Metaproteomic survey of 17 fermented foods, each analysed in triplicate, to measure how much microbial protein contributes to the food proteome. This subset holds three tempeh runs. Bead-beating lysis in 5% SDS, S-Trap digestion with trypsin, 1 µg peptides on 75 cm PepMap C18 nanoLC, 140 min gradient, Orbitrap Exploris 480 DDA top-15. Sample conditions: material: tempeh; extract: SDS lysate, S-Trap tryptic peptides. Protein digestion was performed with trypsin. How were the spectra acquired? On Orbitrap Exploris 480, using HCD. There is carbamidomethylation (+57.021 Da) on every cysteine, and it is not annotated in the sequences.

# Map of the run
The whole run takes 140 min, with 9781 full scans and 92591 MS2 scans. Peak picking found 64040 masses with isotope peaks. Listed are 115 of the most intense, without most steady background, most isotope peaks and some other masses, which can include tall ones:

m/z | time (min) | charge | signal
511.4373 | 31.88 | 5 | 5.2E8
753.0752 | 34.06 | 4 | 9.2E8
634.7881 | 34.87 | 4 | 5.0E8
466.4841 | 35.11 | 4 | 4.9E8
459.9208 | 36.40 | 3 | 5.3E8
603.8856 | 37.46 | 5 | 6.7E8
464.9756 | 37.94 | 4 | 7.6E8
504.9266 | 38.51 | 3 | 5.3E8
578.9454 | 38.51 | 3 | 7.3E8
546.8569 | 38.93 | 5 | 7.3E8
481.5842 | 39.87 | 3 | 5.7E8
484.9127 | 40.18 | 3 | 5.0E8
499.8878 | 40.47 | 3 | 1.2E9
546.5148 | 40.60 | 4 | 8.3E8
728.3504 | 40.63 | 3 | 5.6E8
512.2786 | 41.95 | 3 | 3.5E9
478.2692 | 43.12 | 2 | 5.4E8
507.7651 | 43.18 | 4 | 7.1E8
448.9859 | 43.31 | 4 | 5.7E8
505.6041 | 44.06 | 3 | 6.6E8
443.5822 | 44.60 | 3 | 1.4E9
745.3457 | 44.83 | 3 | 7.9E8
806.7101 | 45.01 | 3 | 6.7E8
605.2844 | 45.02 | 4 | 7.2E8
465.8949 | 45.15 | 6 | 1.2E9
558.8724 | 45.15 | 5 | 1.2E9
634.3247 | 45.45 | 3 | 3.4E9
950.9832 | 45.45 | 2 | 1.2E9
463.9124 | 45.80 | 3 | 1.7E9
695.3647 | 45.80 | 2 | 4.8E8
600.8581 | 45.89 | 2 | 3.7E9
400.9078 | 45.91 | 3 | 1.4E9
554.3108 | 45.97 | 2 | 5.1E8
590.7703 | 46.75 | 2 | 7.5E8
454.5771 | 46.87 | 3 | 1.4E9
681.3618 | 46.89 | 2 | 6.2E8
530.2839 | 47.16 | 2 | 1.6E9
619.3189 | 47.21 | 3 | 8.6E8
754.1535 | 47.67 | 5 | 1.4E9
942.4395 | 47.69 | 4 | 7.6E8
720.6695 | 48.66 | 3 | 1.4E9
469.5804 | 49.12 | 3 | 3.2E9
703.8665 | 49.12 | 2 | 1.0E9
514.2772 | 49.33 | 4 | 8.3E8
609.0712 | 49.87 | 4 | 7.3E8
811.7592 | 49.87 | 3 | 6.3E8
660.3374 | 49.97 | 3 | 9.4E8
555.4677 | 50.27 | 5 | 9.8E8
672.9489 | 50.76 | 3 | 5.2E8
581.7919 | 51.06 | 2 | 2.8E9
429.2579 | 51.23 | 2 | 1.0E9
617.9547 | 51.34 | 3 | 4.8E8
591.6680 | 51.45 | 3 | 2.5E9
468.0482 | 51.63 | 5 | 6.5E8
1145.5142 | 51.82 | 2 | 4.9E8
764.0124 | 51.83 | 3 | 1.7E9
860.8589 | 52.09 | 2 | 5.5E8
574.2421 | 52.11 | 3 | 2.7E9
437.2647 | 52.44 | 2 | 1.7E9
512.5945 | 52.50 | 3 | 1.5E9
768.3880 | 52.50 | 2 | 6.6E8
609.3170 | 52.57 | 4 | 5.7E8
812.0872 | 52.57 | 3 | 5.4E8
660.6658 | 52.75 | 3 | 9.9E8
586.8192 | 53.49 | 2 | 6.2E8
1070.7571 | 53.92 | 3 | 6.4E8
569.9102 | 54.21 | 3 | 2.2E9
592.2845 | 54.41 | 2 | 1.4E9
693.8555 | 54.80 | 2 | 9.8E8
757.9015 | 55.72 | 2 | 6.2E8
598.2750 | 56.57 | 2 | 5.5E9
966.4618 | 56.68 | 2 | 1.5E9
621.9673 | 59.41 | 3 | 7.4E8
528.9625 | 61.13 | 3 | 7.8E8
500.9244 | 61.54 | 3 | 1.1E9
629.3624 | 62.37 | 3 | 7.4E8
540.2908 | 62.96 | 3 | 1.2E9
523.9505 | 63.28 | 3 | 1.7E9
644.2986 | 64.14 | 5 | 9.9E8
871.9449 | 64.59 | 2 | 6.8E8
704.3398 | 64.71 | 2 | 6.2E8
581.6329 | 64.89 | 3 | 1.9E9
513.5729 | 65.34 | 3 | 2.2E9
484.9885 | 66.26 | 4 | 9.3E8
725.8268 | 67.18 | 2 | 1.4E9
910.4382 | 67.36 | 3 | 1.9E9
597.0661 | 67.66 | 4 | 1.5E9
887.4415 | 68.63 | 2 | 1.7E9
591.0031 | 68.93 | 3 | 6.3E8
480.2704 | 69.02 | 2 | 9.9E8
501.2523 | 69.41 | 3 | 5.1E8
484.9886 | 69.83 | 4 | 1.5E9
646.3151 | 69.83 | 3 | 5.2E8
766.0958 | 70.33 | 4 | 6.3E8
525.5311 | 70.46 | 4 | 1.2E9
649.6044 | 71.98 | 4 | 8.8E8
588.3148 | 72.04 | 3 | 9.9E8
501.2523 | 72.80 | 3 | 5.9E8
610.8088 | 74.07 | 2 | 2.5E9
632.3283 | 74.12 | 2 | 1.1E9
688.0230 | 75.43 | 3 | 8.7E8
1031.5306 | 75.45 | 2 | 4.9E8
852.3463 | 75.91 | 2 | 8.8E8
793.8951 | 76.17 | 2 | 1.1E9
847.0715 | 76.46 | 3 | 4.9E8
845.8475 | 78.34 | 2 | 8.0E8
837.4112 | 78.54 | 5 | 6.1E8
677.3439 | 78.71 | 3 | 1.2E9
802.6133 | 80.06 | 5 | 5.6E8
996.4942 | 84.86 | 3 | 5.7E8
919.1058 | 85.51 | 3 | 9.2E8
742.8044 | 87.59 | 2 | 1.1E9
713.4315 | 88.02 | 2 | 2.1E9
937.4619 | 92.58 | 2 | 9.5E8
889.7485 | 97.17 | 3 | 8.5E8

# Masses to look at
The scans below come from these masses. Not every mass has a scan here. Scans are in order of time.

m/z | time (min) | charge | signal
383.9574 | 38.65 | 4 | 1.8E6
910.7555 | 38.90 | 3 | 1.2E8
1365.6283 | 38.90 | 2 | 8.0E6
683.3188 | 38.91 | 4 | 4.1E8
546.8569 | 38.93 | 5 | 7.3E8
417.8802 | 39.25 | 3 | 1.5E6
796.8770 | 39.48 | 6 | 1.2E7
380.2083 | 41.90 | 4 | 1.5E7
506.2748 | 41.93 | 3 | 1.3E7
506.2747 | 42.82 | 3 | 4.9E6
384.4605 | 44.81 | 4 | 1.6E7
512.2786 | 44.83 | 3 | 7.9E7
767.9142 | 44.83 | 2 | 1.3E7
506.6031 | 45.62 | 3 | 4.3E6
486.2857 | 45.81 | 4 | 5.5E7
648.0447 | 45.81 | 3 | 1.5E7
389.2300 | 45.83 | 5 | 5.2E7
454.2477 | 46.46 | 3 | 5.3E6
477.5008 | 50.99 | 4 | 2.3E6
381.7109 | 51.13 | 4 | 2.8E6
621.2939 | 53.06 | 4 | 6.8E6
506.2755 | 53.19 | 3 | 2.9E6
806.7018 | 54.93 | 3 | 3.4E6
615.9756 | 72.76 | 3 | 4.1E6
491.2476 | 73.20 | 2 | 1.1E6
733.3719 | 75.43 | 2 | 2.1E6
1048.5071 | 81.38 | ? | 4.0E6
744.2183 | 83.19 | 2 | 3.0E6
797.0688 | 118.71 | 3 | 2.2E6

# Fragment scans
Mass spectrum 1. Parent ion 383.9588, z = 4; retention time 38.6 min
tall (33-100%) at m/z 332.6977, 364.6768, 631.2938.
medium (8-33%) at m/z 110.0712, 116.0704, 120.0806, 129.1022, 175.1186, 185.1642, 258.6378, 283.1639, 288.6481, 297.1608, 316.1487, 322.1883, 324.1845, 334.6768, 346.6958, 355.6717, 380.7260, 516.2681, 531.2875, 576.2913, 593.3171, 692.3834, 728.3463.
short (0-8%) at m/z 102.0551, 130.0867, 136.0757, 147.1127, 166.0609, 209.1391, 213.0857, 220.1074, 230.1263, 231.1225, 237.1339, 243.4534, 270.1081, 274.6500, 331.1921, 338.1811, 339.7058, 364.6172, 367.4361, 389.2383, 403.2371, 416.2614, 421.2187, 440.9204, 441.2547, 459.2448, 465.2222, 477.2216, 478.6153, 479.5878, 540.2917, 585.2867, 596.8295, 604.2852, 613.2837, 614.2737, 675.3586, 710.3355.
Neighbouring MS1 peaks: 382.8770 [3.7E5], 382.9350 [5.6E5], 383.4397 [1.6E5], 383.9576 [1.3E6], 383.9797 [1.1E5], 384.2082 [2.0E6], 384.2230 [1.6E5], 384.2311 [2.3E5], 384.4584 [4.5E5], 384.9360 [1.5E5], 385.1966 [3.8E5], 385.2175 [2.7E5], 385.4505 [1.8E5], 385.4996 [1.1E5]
Sequences that fit:
* VKHNNVIPN(+0.98)GHFR 98%
Ion assignments:
Imm-H	110.07
Imm-F	120.08
y1	175.12
int(PN(+0.98))	213.09
y3(2+)	230.13
y6(3+)	243.45
y4(2+)	258.64
int(PN(+0.98)G)	270.11
b5-17(2+)	288.65
b5(2+)	297.16
y5(2+)	316.15
y2	322.19
b6-17(2+)	338.18
b6(2+)	346.70
y6(2+)	364.68
b7(2+)	403.24
y7(2+)	421.22
y3	459.24
int(HNNV)	465.22
y4	516.27
b5-17	576.29
b5	593.32
y5	631.29
b6-17	675.36
b6	692.38
y6	728.35

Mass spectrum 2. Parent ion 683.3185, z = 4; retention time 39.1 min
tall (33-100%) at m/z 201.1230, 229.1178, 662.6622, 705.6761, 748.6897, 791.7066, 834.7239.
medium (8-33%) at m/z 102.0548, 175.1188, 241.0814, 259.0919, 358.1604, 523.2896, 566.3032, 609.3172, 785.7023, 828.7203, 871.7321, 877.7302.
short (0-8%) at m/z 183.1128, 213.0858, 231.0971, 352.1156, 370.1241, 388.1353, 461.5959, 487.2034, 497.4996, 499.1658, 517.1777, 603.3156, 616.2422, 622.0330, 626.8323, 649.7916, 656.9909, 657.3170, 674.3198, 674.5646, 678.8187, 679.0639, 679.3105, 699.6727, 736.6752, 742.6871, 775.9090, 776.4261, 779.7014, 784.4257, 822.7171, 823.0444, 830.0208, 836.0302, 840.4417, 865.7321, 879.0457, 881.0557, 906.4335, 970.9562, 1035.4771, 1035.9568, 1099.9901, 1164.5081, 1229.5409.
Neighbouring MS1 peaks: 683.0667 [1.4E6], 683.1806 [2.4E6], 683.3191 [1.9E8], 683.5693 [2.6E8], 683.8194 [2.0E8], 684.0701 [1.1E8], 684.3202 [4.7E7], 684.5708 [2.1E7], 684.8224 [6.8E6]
Sequences that fit:
* VEEEEECEEGQIPRPRPQHPER 99%
Ion assignments:
Imm-E	102.05
y1	175.12
a2	201.12
b2	229.12
int(EE-28)	231.10
int(EE-18)	241.08
int(EE)	259.09
b3	358.16
int(EEE-18)	370.12
int(EEE)	388.14
y11(3+)	461.60
b4	487.20
int(EEEE)	517.18
y13(3+)	523.29
y14(3+)	566.30
y15(3+)	609.32
b5	616.24
y10-17(2+)	626.83
y16(3+)	662.66
prec-18(4+)	678.82
prec-17(4+)	679.06
prec-17(4+) isotope	679.31
y17(3+)	705.68
y18(3+)	748.69
y13(2+)	784.43
y19(3+)	791.71
y20(3+)	834.72
y14-17(2+)	840.44
y21(3+)	877.73

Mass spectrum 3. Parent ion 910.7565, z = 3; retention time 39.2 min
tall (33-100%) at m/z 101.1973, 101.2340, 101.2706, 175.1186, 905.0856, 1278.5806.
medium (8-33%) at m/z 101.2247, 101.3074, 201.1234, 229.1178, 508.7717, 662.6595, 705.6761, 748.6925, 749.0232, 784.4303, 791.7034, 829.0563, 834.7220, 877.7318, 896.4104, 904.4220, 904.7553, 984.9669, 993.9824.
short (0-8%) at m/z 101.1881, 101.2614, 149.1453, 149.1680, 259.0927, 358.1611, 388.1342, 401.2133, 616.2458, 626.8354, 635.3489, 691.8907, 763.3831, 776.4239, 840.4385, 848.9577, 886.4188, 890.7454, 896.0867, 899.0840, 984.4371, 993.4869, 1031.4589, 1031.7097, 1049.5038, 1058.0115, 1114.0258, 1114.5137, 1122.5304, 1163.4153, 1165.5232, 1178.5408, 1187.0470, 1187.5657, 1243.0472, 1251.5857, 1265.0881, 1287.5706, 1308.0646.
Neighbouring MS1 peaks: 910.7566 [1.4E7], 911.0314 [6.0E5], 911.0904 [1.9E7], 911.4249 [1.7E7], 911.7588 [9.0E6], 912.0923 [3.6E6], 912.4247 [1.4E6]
The same neutral mass as scan 2, at another charge and at about the same time. Shared peaks include scan 2's b2, b3, b5, y1, y13(2+), y19(3+), y20(3+) and y21(3+).
Sequences that fit:
* VEEEEECEEGQIPRPRPQHPER 99%
Ion assignments:
y1	175.12
a2	201.12
b2	229.12
int(EE)	259.09
b3	358.16
int(EEE)	388.13
y3	401.21
y8(2+)	508.77
b5	616.25
y10-17(2+)	626.84
y10(2+)	635.35
y11(2+)	691.89
y6	763.38
y13(2+)	784.43
y19(3+)	791.70
y20(3+)	834.72
y14-17(2+)	840.44
y14(2+)	848.96
y21(3+)	877.73
prec-18(3+)	904.76
prec-17(3+)	905.09
b16(2+)	984.44
y16-17(2+)	984.97
y16(2+)	993.49
y16(2+) isotope	993.98
y17-17(2+)	1049.50
y17(2+)	1058.01
y18-17(2+)	1114.03
y18(2+)	1122.53
b19(2+)	1165.52
y19-17(2+)	1178.54
y19(2+)	1187.05
b21(2+)	1278.58

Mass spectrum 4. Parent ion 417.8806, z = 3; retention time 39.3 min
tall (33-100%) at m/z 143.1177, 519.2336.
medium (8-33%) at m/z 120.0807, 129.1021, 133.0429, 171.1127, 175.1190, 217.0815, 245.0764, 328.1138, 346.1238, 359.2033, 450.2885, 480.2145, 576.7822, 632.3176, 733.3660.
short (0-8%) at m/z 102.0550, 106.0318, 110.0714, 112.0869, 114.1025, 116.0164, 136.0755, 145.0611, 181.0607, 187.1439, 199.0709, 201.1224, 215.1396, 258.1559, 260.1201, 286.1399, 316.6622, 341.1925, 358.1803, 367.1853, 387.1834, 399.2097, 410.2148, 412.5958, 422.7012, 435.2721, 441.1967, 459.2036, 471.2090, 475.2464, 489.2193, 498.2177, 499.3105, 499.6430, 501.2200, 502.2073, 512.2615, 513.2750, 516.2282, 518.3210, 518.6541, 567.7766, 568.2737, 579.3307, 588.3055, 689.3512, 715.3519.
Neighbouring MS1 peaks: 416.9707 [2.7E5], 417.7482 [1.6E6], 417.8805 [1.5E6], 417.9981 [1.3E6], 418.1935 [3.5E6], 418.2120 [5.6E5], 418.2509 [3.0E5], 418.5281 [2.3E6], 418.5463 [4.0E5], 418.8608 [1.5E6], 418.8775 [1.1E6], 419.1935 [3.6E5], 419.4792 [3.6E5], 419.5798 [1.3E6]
Sequences that fit:
* VERQCGSFLR 90%
Ion assignments:
Imm-E	102.06
Imm-R-17	112.09
Imm-F	120.08
Imm-C(cam)	133.04
y1	175.12
a2	201.12
y3	435.27
y8(2+)	512.26
b4	513.28
y9-18(2+)	567.78
y9-17(2+)	568.27
y9(2+)	576.78
y5	579.33

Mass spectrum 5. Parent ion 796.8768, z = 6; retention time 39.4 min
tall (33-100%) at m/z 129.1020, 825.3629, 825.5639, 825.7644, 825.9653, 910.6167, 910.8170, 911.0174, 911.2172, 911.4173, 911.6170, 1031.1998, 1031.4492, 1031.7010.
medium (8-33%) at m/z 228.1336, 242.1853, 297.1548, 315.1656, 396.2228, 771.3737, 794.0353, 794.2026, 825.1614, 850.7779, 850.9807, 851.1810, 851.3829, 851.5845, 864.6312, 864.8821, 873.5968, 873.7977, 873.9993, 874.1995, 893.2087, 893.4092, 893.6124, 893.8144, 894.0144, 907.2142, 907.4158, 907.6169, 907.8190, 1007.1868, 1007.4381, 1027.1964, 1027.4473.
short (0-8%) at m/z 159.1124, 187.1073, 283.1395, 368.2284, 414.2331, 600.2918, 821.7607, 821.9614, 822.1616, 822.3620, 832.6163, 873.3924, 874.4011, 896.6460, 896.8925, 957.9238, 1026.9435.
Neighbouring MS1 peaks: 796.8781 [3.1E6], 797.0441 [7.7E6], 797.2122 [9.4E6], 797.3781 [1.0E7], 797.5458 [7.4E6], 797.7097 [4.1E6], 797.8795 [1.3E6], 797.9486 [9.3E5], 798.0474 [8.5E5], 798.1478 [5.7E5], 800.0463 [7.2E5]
Sequences that fit: not identified

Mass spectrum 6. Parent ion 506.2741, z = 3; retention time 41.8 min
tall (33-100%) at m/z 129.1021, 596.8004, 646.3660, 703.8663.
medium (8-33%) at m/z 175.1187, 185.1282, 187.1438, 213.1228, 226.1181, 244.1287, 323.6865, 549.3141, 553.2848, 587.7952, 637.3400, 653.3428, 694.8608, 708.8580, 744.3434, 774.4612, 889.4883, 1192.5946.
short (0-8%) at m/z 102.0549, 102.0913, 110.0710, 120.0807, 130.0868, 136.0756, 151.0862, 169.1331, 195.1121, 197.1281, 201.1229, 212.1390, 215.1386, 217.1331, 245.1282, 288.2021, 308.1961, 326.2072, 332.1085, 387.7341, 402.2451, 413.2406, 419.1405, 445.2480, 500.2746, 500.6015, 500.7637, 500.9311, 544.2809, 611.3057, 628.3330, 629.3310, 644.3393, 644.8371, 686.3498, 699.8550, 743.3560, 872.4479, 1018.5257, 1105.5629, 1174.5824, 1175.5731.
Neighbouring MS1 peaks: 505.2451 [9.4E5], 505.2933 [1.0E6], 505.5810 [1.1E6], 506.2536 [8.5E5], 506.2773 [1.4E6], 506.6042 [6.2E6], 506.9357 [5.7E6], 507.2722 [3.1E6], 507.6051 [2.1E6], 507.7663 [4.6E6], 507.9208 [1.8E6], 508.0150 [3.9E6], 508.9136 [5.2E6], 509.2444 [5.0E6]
Sequences that fit:
* KT(-18.01)ISSEDKPFNLR 90%
Ion assignments:
Imm-E	102.05
Imm-F	120.08
int(T(-18.01)I-28)	169.13
y1	175.12
b2-17	195.11
int(T(-18.01)I)	197.13
int(IS)	201.12
b2	212.14
int(PF-28)	217.13
int(DK)	244.13
int(PF)	245.13
y2	288.20
b3-17	308.20
y5(2+)	323.69
int(SED)	332.11
y6(2+)	387.73
y3	402.25
int(SSED)	419.14
y7(2+)	445.25
prec-18(3+)	500.27
prec-17(3+)	500.60
y8-18(2+)	500.76
prec-17(3+) isotope	500.93
y9-18(2+)	544.28
y4	549.31
y9(2+)	553.28
y10-18(2+)	587.80
y10(2+)	596.80
b6-17	611.31
b6	628.33
y11-18(2+)	644.34
y11-18(2+) isotope	644.84
y5	646.37
y11(2+)	653.34
y12-17(2+)	686.35
y12(2+)	694.86
b7	743.36
y6	774.46
y7	889.49
y8	1018.53
y9	1105.56
y10-18	1174.58
y10-17	1175.57
y10	1192.59

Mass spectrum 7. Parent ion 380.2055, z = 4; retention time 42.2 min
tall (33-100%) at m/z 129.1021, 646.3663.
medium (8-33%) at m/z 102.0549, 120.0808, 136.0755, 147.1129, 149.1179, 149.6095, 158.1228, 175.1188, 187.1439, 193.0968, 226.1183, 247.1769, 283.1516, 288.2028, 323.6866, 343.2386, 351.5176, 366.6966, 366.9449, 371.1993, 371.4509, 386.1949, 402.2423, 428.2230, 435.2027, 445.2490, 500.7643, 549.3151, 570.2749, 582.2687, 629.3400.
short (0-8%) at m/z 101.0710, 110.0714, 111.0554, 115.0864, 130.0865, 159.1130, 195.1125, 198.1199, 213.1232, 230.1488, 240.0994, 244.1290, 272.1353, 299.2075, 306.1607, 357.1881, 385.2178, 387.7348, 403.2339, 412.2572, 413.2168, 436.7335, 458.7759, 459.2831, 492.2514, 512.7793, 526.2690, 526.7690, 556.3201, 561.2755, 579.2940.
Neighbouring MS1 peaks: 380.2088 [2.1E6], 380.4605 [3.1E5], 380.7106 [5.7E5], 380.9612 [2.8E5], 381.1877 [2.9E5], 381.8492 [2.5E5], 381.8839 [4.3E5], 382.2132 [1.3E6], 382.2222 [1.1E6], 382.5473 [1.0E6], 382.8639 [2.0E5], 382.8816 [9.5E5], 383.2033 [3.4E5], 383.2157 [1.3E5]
Sequences that fit: not identified

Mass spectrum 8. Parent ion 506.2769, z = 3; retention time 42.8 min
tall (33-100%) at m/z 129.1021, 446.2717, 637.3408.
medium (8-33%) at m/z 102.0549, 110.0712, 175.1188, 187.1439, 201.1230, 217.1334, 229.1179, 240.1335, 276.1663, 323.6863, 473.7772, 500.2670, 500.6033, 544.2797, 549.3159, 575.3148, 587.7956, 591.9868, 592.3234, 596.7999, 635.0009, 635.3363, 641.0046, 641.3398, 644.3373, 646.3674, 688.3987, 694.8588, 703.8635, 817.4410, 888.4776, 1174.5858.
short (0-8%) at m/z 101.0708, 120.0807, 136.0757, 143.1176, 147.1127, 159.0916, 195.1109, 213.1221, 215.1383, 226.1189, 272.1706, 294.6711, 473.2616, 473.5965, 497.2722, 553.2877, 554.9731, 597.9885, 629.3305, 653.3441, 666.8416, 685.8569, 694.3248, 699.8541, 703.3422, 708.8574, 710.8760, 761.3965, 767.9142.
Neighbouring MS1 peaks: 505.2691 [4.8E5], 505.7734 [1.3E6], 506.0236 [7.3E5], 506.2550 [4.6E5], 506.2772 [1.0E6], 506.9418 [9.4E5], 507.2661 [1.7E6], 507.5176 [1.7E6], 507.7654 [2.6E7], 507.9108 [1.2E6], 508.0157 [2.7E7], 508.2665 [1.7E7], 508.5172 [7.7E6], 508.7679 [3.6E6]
Sequences that fit: not identified

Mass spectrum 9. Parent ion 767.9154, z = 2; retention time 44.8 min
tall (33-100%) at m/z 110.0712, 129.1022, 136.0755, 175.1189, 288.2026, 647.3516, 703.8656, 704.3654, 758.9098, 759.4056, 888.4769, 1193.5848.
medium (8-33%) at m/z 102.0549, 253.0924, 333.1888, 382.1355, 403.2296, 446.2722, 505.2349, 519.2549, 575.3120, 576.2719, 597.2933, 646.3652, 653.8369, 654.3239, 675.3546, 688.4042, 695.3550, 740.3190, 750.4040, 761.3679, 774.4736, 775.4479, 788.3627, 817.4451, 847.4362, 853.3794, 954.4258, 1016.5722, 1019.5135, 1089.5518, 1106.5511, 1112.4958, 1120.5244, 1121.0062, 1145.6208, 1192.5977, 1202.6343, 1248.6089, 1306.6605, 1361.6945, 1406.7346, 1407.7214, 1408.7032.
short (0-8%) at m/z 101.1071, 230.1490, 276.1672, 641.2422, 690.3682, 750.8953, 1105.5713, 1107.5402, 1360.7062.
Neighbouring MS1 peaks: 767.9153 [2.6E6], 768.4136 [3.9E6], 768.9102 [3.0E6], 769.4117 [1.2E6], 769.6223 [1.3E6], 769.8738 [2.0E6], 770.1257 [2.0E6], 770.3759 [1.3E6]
Compared with scan 6, the neutral mass is about 18.02 Da heavier. The peaks in common include scan 6's y1, y2, y5, y6, y9 and y10. Moved by the same mass, divided by the ion's charge: scan 6's b2 to 230.15, b7 to 761.37, y12(2+) to 703.87.
Sequences that fit:
* KTISSEDKPFNLR 99%
Ion assignments:
a1	101.11
Imm-E	102.05
y1	175.12
b2	230.15
y2	288.20
y5	646.37
y12-17(2+)	695.36
y12(2+)	703.87
y12(2+) isotope	704.37
prec-18(2+)	758.91
prec-17(2+)	759.41
b7	761.37
y6	774.47
y9	1105.57
y10	1192.60
b12	1360.71
y12	1406.73

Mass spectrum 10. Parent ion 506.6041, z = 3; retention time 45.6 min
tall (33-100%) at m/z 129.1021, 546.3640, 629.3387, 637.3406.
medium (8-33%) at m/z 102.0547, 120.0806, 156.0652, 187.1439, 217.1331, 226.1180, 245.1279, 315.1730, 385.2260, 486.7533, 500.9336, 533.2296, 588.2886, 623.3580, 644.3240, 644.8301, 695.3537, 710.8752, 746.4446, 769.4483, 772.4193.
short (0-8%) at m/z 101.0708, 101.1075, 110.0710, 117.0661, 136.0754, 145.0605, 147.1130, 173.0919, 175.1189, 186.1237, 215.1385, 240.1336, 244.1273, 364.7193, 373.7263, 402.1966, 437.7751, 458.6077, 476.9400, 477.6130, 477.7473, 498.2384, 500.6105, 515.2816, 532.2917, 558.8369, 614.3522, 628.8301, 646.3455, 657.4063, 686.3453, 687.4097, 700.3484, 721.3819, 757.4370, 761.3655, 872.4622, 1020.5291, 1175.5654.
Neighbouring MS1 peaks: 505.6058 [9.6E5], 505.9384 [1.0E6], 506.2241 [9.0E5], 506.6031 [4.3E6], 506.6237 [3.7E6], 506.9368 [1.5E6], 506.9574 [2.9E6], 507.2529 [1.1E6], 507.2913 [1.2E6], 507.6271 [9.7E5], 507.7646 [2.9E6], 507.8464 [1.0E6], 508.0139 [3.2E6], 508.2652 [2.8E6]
Against scan 9, the neutral mass is about 17.03 Da lighter. Recurring here: scan 9's b7 and y1. Shifted by that mass, divided by the ion's charge: scan 9's y5 to 629.34, y6 to 757.44, y10 to 1175.57, y12(2+) to 695.35.
Sequences that fit:
* KTISSEDKPFN(-17.03)LR 70%
Ion assignments:
a1	101.11
Imm-E	102.05
Imm-F	120.08
y1	175.12
y5(2+)	315.17
y3	385.23
prec-17(3+)	500.93
y4	532.29
y10(2+)	588.29
y5	629.34
y11(2+)	644.83
b6	646.35
y12-18(2+)	686.35
y12(2+)	695.35
y6	757.44
b7	761.37
y7	872.46
y10	1175.57

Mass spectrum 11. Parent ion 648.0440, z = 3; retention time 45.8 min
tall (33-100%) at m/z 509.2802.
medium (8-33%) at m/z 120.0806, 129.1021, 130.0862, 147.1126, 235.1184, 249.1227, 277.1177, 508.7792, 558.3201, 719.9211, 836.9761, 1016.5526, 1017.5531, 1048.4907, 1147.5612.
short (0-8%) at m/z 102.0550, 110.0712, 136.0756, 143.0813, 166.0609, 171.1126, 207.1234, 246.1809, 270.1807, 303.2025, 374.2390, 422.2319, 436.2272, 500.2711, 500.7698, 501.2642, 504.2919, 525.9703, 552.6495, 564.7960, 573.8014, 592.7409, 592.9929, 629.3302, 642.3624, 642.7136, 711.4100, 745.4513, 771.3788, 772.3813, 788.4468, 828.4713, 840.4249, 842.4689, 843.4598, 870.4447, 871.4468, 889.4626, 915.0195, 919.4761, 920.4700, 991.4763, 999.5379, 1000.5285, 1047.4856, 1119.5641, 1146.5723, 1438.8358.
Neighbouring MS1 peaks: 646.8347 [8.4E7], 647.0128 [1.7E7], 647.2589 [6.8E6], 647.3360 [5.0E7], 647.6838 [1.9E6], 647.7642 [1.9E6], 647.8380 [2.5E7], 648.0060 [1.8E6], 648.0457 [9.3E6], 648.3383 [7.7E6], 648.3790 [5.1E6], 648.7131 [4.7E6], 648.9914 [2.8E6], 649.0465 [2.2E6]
Sequences that fit:
* LGVPHPLQQNLNKDKIK 90%
Ion assignments:
Imm-H	110.07
y1-18	129.10
y1-17	130.09
y1	147.11
b2	171.11
b3	270.18
b5	504.29
y14(3+)	558.32
y12(2+)	719.92
y6	745.45
y13(2+)	788.45
y14-17(2+)	828.47
y14(2+)	836.98
y16(2+)	915.02
y12	1438.84

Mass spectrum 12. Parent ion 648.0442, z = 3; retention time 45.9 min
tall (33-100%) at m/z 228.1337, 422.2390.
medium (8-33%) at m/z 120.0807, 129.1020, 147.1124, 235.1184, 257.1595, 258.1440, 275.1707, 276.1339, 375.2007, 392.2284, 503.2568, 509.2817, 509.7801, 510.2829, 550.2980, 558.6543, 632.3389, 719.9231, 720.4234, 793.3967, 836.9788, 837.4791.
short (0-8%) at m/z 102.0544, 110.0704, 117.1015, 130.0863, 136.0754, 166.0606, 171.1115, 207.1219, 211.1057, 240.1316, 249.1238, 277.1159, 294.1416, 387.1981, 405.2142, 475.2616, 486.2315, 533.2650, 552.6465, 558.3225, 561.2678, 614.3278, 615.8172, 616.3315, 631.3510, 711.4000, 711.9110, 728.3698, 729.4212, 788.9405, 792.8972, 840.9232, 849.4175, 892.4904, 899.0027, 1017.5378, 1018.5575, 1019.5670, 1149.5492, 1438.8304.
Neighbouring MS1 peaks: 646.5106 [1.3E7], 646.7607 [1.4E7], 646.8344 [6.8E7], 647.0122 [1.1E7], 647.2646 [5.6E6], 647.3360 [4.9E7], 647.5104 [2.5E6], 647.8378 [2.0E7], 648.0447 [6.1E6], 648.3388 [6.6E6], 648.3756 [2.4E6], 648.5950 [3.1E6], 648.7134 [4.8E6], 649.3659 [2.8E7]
Same precursor as scan 11 and at about the same time. Recurring here: scan 11's b2, y1, y12, y12(2+), y14(2+) and y14(3+).
Sequences that fit:
* LGVPHPLQQNLNKDKIK 90%
Ion assignments:
Imm-H	110.07
y1-18	129.10
y1-17	130.09
y1	147.11
b2	171.11
y14(3+)	558.32
y14(3+) isotope	558.65
b13-18(2+)	711.40
y12(2+)	719.92
y12(2+) isotope	720.42
y14(2+)	836.98
y14(2+) isotope	837.48
y12	1438.83

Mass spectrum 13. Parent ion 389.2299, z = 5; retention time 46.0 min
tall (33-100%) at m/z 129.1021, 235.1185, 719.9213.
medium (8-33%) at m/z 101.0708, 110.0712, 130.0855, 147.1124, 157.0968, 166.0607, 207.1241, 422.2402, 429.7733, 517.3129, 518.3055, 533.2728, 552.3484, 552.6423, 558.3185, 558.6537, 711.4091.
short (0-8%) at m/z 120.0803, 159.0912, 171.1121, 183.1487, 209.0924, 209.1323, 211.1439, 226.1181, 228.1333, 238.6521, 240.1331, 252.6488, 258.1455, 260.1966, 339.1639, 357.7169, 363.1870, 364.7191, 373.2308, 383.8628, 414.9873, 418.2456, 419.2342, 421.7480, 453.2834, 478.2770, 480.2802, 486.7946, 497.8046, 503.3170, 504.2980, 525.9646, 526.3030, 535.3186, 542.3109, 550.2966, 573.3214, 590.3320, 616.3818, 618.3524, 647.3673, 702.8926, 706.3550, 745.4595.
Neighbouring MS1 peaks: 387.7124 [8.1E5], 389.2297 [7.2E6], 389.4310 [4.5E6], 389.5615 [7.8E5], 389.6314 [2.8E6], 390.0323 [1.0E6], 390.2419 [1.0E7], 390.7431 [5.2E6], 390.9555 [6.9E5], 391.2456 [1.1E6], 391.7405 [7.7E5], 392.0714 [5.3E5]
The same neutral mass as scan 12, in a different charge state and at about the same time. Shared peaks include scan 12's b2, y1, y12(2+) and y14(3+).
Sequences that fit:
* LGVPHPLQQNLNKDKIK 99%
Ion assignments:
Imm-Q	101.07
Imm-H	110.07
y1-18	129.10
y1-17	130.09
y1	147.11
b2	171.11
y5(3+)	211.14
b5(2+)	252.65
y2	260.20
b7(2+)	357.72
y6-17(2+)	364.72
y6(2+)	373.23
b8(2+)	421.75
y7(2+)	429.77
y8-17(2+)	478.28
y12(3+)	480.28
y8(2+)	486.79
y4	503.32
b5	504.30
y13(3+)	525.96
y13(3+) isotope	526.30
y9-17(2+)	542.31
y14(3+)	558.32
y14(3+) isotope	558.65
b11-18(2+)	590.33
b13-18(2+)	711.41
y12(2+)	719.92
y6	745.46

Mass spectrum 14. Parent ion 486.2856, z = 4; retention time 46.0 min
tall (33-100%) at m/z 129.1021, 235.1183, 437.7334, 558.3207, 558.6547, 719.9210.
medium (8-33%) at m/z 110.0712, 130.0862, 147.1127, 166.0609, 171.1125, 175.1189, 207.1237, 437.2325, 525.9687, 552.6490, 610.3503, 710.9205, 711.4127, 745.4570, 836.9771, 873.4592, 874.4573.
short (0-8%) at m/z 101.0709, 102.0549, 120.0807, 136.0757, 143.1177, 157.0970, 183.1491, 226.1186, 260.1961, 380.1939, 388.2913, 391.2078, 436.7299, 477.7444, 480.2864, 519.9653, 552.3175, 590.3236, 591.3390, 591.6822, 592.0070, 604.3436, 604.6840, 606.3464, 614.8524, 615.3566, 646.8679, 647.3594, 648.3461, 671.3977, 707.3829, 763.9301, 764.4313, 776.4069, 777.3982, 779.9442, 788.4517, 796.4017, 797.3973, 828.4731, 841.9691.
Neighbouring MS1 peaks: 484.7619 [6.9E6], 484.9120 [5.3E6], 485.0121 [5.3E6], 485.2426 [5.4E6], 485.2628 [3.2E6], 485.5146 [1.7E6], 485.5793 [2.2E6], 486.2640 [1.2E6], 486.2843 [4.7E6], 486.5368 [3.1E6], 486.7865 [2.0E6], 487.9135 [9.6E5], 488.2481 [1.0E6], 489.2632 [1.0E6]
The same neutral mass as scan 13, at another charge and at about the same time. Shared peaks include scan 13's b2, y1, y2, y6, y12(2+), y12(3+), y13(3+) and y14(3+).
Sequences that fit:
* LGVPHPLQQNLNKDKIK 99%
Ion assignments:
Imm-Q	101.07
Imm-H	110.07
y1-18	129.10
y1-17	130.09
a2	143.12
y1	147.11
int(GV)	157.10
b2	171.11
int(PH-28)	207.12
int(PH)	235.12
y2	260.20
y3	388.29
int(GVPH)	391.21
y12(3+)	480.29
y13(3+)	525.97
y14(3+)	558.32
y14(3+) isotope	558.65
y15(3+)	591.34
y16(3+)	610.35
y10(2+)	614.85
y10(2+) isotope	615.36
b12-18(2+)	647.36
y11(2+)	671.40
y12-18(2+)	710.92
y12(2+)	719.92
y6	745.46
y13-17(2+)	779.94
y13(2+)	788.45
y14(2+)	836.98
b15(2+)	841.97

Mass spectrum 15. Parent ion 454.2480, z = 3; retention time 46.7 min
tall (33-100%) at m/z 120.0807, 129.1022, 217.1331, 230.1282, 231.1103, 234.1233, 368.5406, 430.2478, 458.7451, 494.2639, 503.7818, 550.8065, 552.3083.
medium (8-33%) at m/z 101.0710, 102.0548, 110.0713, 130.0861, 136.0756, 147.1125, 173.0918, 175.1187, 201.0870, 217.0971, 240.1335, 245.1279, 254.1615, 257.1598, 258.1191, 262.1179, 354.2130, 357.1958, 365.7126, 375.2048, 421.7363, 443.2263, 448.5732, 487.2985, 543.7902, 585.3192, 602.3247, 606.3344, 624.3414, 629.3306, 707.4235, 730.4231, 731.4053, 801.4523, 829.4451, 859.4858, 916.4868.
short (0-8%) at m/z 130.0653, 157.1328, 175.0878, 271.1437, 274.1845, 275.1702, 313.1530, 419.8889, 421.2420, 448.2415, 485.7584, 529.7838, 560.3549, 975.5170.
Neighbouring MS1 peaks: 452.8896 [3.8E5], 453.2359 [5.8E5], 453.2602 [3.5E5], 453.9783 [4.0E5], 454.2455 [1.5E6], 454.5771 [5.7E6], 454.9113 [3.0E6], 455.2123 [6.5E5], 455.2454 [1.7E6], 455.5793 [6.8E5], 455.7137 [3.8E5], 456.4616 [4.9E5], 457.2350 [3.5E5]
Sequences that fit: unidentified

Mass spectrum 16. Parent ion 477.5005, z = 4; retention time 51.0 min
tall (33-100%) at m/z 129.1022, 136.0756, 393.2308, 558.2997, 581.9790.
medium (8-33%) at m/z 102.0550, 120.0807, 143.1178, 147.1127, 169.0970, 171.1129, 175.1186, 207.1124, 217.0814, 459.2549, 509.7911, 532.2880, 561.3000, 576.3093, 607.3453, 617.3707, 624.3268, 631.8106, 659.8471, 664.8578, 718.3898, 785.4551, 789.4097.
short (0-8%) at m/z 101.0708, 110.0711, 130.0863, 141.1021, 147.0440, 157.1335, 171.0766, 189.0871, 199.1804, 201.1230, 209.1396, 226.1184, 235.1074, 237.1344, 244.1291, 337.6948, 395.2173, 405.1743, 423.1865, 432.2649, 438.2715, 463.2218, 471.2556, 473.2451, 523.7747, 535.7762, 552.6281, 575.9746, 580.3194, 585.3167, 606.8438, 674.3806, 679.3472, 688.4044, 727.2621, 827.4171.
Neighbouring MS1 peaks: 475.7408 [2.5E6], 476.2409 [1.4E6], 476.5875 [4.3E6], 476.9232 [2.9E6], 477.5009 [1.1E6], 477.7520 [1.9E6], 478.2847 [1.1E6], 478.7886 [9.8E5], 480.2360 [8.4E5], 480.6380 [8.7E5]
Sequences that fit:
* YAIREDIEKDIEKER 99%
Ion assignments:
Imm-E	102.06
Imm-Y	136.08
y1	175.12
a2	207.11
b2	235.11
int(KD)	244.13
y5(2+)	337.69
y7(2+)	459.25
prec-17(4+)	473.25
y8(2+)	523.77
y13(3+)	558.30
y4	561.30
y9(2+)	580.32
y14(3+)	581.98
y5	674.38
y6	789.41

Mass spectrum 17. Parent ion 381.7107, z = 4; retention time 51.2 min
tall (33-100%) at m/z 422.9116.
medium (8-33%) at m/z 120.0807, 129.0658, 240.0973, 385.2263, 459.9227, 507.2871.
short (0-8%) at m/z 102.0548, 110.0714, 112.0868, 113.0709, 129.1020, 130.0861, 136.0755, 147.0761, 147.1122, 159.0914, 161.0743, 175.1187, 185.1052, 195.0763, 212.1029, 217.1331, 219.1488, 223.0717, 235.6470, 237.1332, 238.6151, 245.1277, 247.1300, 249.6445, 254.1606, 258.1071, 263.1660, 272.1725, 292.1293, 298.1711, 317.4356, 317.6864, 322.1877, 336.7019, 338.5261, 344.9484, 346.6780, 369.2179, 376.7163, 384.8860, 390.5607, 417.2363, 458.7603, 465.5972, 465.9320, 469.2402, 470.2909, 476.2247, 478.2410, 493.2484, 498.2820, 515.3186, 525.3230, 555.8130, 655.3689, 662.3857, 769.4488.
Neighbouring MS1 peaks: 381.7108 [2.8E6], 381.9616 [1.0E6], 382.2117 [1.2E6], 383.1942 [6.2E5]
Sequences that fit:
* EQPRPFPFPRPR 99%
Ion assignments:
a1	102.05
Imm-R-17	112.09
Imm-F	120.08
y1	175.12
int(PF-28)	217.13
b2-18	240.10
int(PF)	245.13
b4-18(2+)	247.13
y2-18	254.16
b2	258.11
y4(2+)	263.17
y2	272.17
y10(4+)	317.44
y10(4+) isotope	317.69
y5(2+)	336.70
y8(3+)	338.53
y6-17(2+)	376.72
y6(2+)	385.23
y9(3+)	390.56
y10(3+)	422.91
y7(2+)	458.76
y11(3+)	465.60
y11(3+) isotope	465.93
b4-18	493.25
int(PRPF)	498.28
y8(2+)	507.29
y4	525.32
y5-17	655.37
y6	769.45

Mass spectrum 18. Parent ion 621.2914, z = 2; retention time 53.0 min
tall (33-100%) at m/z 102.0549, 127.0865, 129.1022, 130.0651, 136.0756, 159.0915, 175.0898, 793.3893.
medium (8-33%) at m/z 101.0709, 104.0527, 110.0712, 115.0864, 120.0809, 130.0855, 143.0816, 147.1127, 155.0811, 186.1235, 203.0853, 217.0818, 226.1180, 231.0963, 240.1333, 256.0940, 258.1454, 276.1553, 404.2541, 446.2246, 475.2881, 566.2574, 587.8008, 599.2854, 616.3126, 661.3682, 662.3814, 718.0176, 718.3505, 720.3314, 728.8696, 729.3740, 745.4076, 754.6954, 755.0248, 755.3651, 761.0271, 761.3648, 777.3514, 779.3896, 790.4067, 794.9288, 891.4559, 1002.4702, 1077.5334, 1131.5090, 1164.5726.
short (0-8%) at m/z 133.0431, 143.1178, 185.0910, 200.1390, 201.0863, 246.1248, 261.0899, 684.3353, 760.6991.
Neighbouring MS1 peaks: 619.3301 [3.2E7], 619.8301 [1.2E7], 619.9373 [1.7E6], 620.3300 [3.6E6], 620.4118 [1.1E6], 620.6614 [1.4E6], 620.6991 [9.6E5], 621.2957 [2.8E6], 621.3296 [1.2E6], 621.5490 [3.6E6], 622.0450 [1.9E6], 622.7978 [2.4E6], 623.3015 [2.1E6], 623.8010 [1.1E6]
Sequences that fit: unassigned

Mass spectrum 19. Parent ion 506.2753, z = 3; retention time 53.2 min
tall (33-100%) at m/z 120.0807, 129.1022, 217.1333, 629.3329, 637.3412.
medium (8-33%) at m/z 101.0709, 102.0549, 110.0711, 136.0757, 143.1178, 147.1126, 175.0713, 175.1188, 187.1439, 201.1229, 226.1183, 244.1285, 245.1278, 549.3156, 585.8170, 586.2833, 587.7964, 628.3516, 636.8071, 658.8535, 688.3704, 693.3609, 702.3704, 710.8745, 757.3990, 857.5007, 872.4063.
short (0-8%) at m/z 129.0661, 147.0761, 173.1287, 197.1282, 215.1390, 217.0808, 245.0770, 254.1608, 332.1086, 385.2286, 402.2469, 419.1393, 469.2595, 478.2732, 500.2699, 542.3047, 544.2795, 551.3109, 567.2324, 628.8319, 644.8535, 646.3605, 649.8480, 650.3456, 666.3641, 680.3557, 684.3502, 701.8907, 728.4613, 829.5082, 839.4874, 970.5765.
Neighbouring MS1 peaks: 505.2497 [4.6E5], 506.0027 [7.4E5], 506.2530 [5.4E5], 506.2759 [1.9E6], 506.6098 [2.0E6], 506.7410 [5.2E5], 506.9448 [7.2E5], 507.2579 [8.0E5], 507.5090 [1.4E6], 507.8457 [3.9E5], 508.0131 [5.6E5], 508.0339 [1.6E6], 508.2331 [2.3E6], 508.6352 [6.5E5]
Sequences that fit:
* KTISSE(-18.01)DKPFNLR 30%
* KTISS(-18.01)EDKPFNLR 30%
* KTISSED(-18.01)KPFNLR 25%
Ion assignments under the best match:
Imm-F	120.08
y1	175.12
y3	402.25
prec-18(3+)	500.27
y9(2+)	544.28
y4	549.32
y10(2+)	587.80
y5-17	629.33
y5	646.36

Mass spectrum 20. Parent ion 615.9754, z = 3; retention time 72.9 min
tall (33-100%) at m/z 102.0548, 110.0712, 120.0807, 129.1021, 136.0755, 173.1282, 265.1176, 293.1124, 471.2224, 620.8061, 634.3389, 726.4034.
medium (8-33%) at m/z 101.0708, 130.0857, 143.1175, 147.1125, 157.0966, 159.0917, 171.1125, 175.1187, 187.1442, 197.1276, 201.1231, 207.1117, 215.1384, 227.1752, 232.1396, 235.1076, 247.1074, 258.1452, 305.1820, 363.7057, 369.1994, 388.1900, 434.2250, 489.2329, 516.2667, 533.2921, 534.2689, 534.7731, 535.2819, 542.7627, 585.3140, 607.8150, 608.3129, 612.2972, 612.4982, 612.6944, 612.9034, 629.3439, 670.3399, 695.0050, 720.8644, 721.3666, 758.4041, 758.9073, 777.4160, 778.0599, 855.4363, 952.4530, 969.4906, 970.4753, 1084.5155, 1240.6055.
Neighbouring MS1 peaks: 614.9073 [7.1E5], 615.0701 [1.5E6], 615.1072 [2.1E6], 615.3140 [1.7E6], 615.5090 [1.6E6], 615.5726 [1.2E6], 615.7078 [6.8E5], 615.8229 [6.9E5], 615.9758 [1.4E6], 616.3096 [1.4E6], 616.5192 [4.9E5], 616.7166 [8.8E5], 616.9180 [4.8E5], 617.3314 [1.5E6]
Sequences that fit:
* EYLTVGVDNEPIFHGR 99%
Ion assignments:
a1	102.05
Imm-H	110.07
Imm-F	120.08
int(VG-28)	129.10
Imm-Y	136.08
int(VG)	157.10
int(TV-28)	173.13
y1	175.12
int(LT-28)	187.14
int(LT-18)	197.13
int(TV)	201.12
int(LT)	215.14
y2	232.14
int(TVG)	258.15
a2	265.12
b2	293.11
y6(2+)	363.71
y3	369.20
b3-18	388.19
b4-18	489.23
y4	516.27
y9(2+)	542.76
y11-17(2+)	612.30
y11(2+)	620.81
y12(2+)	670.34
y13(2+)	720.86
y13(2+) isotope	721.37
y6	726.40
y8	969.49
y9	1084.52
y11	1240.61

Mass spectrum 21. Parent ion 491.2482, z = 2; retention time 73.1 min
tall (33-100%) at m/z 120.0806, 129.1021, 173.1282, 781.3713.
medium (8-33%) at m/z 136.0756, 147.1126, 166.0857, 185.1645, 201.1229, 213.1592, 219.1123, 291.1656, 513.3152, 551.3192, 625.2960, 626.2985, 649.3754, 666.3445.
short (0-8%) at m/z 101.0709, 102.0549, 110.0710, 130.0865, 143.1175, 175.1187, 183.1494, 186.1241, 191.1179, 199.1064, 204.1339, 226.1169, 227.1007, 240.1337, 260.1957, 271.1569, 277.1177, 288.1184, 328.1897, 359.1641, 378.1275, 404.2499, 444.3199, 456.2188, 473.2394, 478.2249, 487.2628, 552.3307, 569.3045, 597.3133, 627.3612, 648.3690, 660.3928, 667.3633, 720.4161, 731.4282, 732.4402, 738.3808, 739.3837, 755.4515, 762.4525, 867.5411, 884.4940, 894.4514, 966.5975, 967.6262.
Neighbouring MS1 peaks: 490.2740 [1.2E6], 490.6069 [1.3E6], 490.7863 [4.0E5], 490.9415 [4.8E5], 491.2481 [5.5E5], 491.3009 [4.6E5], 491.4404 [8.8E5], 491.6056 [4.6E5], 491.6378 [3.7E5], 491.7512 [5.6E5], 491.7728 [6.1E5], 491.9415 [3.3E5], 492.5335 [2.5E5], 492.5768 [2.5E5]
Sequences that fit:
* SLDDFLSGK 99%
Ion assignments:
Imm-F	120.08
y1-18	129.10
y1-17	130.09
y1	147.11
a2	173.13
y2-18	186.12
b2	201.12
y2	204.13
y3	291.17
int(DDF)	378.13
y4	404.25
y5	551.32
y6	666.34
y7	781.37
y8	894.45

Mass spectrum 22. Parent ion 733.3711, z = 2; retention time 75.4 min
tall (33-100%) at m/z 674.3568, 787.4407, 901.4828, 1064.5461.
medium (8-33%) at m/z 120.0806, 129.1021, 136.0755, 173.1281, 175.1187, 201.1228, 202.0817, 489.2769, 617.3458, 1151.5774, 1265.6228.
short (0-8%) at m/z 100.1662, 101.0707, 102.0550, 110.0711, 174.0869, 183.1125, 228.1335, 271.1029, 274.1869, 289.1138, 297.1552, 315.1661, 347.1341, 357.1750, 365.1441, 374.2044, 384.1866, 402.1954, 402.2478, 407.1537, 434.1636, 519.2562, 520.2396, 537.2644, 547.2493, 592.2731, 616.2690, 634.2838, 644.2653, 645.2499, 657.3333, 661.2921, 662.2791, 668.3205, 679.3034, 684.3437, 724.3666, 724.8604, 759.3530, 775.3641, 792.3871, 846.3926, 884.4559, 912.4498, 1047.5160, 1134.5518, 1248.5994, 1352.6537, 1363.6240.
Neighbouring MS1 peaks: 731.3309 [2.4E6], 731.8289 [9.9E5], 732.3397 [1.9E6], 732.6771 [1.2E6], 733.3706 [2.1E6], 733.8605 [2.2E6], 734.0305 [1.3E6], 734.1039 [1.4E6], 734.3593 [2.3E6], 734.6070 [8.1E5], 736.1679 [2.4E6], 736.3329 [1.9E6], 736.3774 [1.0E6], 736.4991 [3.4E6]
Sequences that fit:
* LSNSYNLGQSQVR 99%
Ion assignments:
Imm-Q	101.07
Imm-Y	136.08
a2	173.13
int(SN-28)	174.09
y1	175.12
b2-18	183.11
b2	201.12
int(SN)	202.08
int(NL)	228.13
int(SNS-18)	271.10
y2	274.19
int(SNS)	289.11
b3-18	297.16
b3	315.17
int(NSY-18)	347.13
int(NSY)	365.14
a4	374.20
b4-18	384.19
b4	402.20
y3	402.25
y4	489.28
b5-18	547.25
y6-17	657.33
b6-18	661.29
b6-17	662.28
y12-17(2+)	668.32
y6	674.36
b6	679.30
prec-18(2+)	724.37
prec-17(2+)	724.86
b7-17	775.36
y7	787.44
b7	792.39
y8-17	884.46
y8	901.48
y9-17	1047.52
y9	1064.55
y10-17	1134.55
y10	1151.58
y11-17	1248.60
y11	1265.62
y12	1352.65

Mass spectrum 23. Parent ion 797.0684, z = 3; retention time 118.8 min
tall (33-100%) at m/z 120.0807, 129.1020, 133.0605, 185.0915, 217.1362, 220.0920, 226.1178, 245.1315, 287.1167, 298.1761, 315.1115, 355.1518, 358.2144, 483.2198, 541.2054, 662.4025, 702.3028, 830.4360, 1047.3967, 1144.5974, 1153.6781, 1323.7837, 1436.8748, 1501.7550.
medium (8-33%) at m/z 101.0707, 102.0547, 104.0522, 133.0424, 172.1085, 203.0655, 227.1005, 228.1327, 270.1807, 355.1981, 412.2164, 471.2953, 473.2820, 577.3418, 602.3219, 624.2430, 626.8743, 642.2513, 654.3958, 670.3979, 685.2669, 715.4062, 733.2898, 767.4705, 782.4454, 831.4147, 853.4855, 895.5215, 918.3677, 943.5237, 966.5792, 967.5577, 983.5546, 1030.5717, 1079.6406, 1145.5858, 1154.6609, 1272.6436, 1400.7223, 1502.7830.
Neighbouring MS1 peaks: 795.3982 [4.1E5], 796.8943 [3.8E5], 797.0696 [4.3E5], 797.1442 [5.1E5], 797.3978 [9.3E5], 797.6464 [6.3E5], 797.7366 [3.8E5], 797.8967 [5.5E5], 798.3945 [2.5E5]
Sequences that fit:
* (+42.01)-AALGGFTDITGAQNSIDIENLAR 99%
Ion assignments:
Imm-Q	101.07
Imm-E	102.05
Imm-F	120.08
b2	185.09
int(LGG)	228.13
a3	270.18
b3	298.18
b4	355.20
y6(2+)	358.21
b5	412.22
y4	473.28
y5	602.32
y6	715.41
y7	830.44
y8	943.52
y9	1030.57
y10	1144.60
y11	1272.64
y13	1400.72
y14	1501.76

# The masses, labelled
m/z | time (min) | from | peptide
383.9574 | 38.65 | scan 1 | VKHNNVIPN(+0.98)GHFR
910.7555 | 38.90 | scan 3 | VEEEEECEEGQIPRPRPQHPER
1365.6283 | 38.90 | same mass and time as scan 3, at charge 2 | VEEEEECEEGQIPRPRPQHPER
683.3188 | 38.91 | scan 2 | VEEEEECEEGQIPRPRPQHPER
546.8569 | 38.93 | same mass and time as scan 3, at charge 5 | VEEEEECEEGQIPRPRPQHPER
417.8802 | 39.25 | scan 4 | VERQCGSFLR
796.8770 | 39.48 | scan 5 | no label
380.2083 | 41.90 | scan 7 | no label
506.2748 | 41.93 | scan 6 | KT(-18.01)ISSEDKPFNLR
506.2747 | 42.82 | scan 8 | no label
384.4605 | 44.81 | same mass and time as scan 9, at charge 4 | KTISSEDKPFNLR
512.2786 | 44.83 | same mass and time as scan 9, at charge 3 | KTISSEDKPFNLR
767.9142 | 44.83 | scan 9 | KTISSEDKPFNLR
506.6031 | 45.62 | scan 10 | KTISSEDKPFN(-17.03)LR (uncertain)
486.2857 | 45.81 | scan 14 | LGVPHPLQQNLNKDKIK
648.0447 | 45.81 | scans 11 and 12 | LGVPHPLQQNLNKDKIK
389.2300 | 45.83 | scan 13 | LGVPHPLQQNLNKDKIK
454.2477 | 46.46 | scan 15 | no label
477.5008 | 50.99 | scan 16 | YAIREDIEKDIEKER
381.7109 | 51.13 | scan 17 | EQPRPFPFPRPR
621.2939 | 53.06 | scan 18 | no label
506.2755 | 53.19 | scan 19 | KTISSE(-18.01)DKPFNLR (site uncertain)
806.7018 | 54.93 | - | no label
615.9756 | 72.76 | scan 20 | EYLTVGVDNEPIFHGR
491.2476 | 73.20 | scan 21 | SLDDFLSGK
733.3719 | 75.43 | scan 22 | LSNSYNLGQSQVR
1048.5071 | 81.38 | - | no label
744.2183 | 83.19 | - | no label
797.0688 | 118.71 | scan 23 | (+42.01)-AALGGFTDITGAQNSIDIENLAR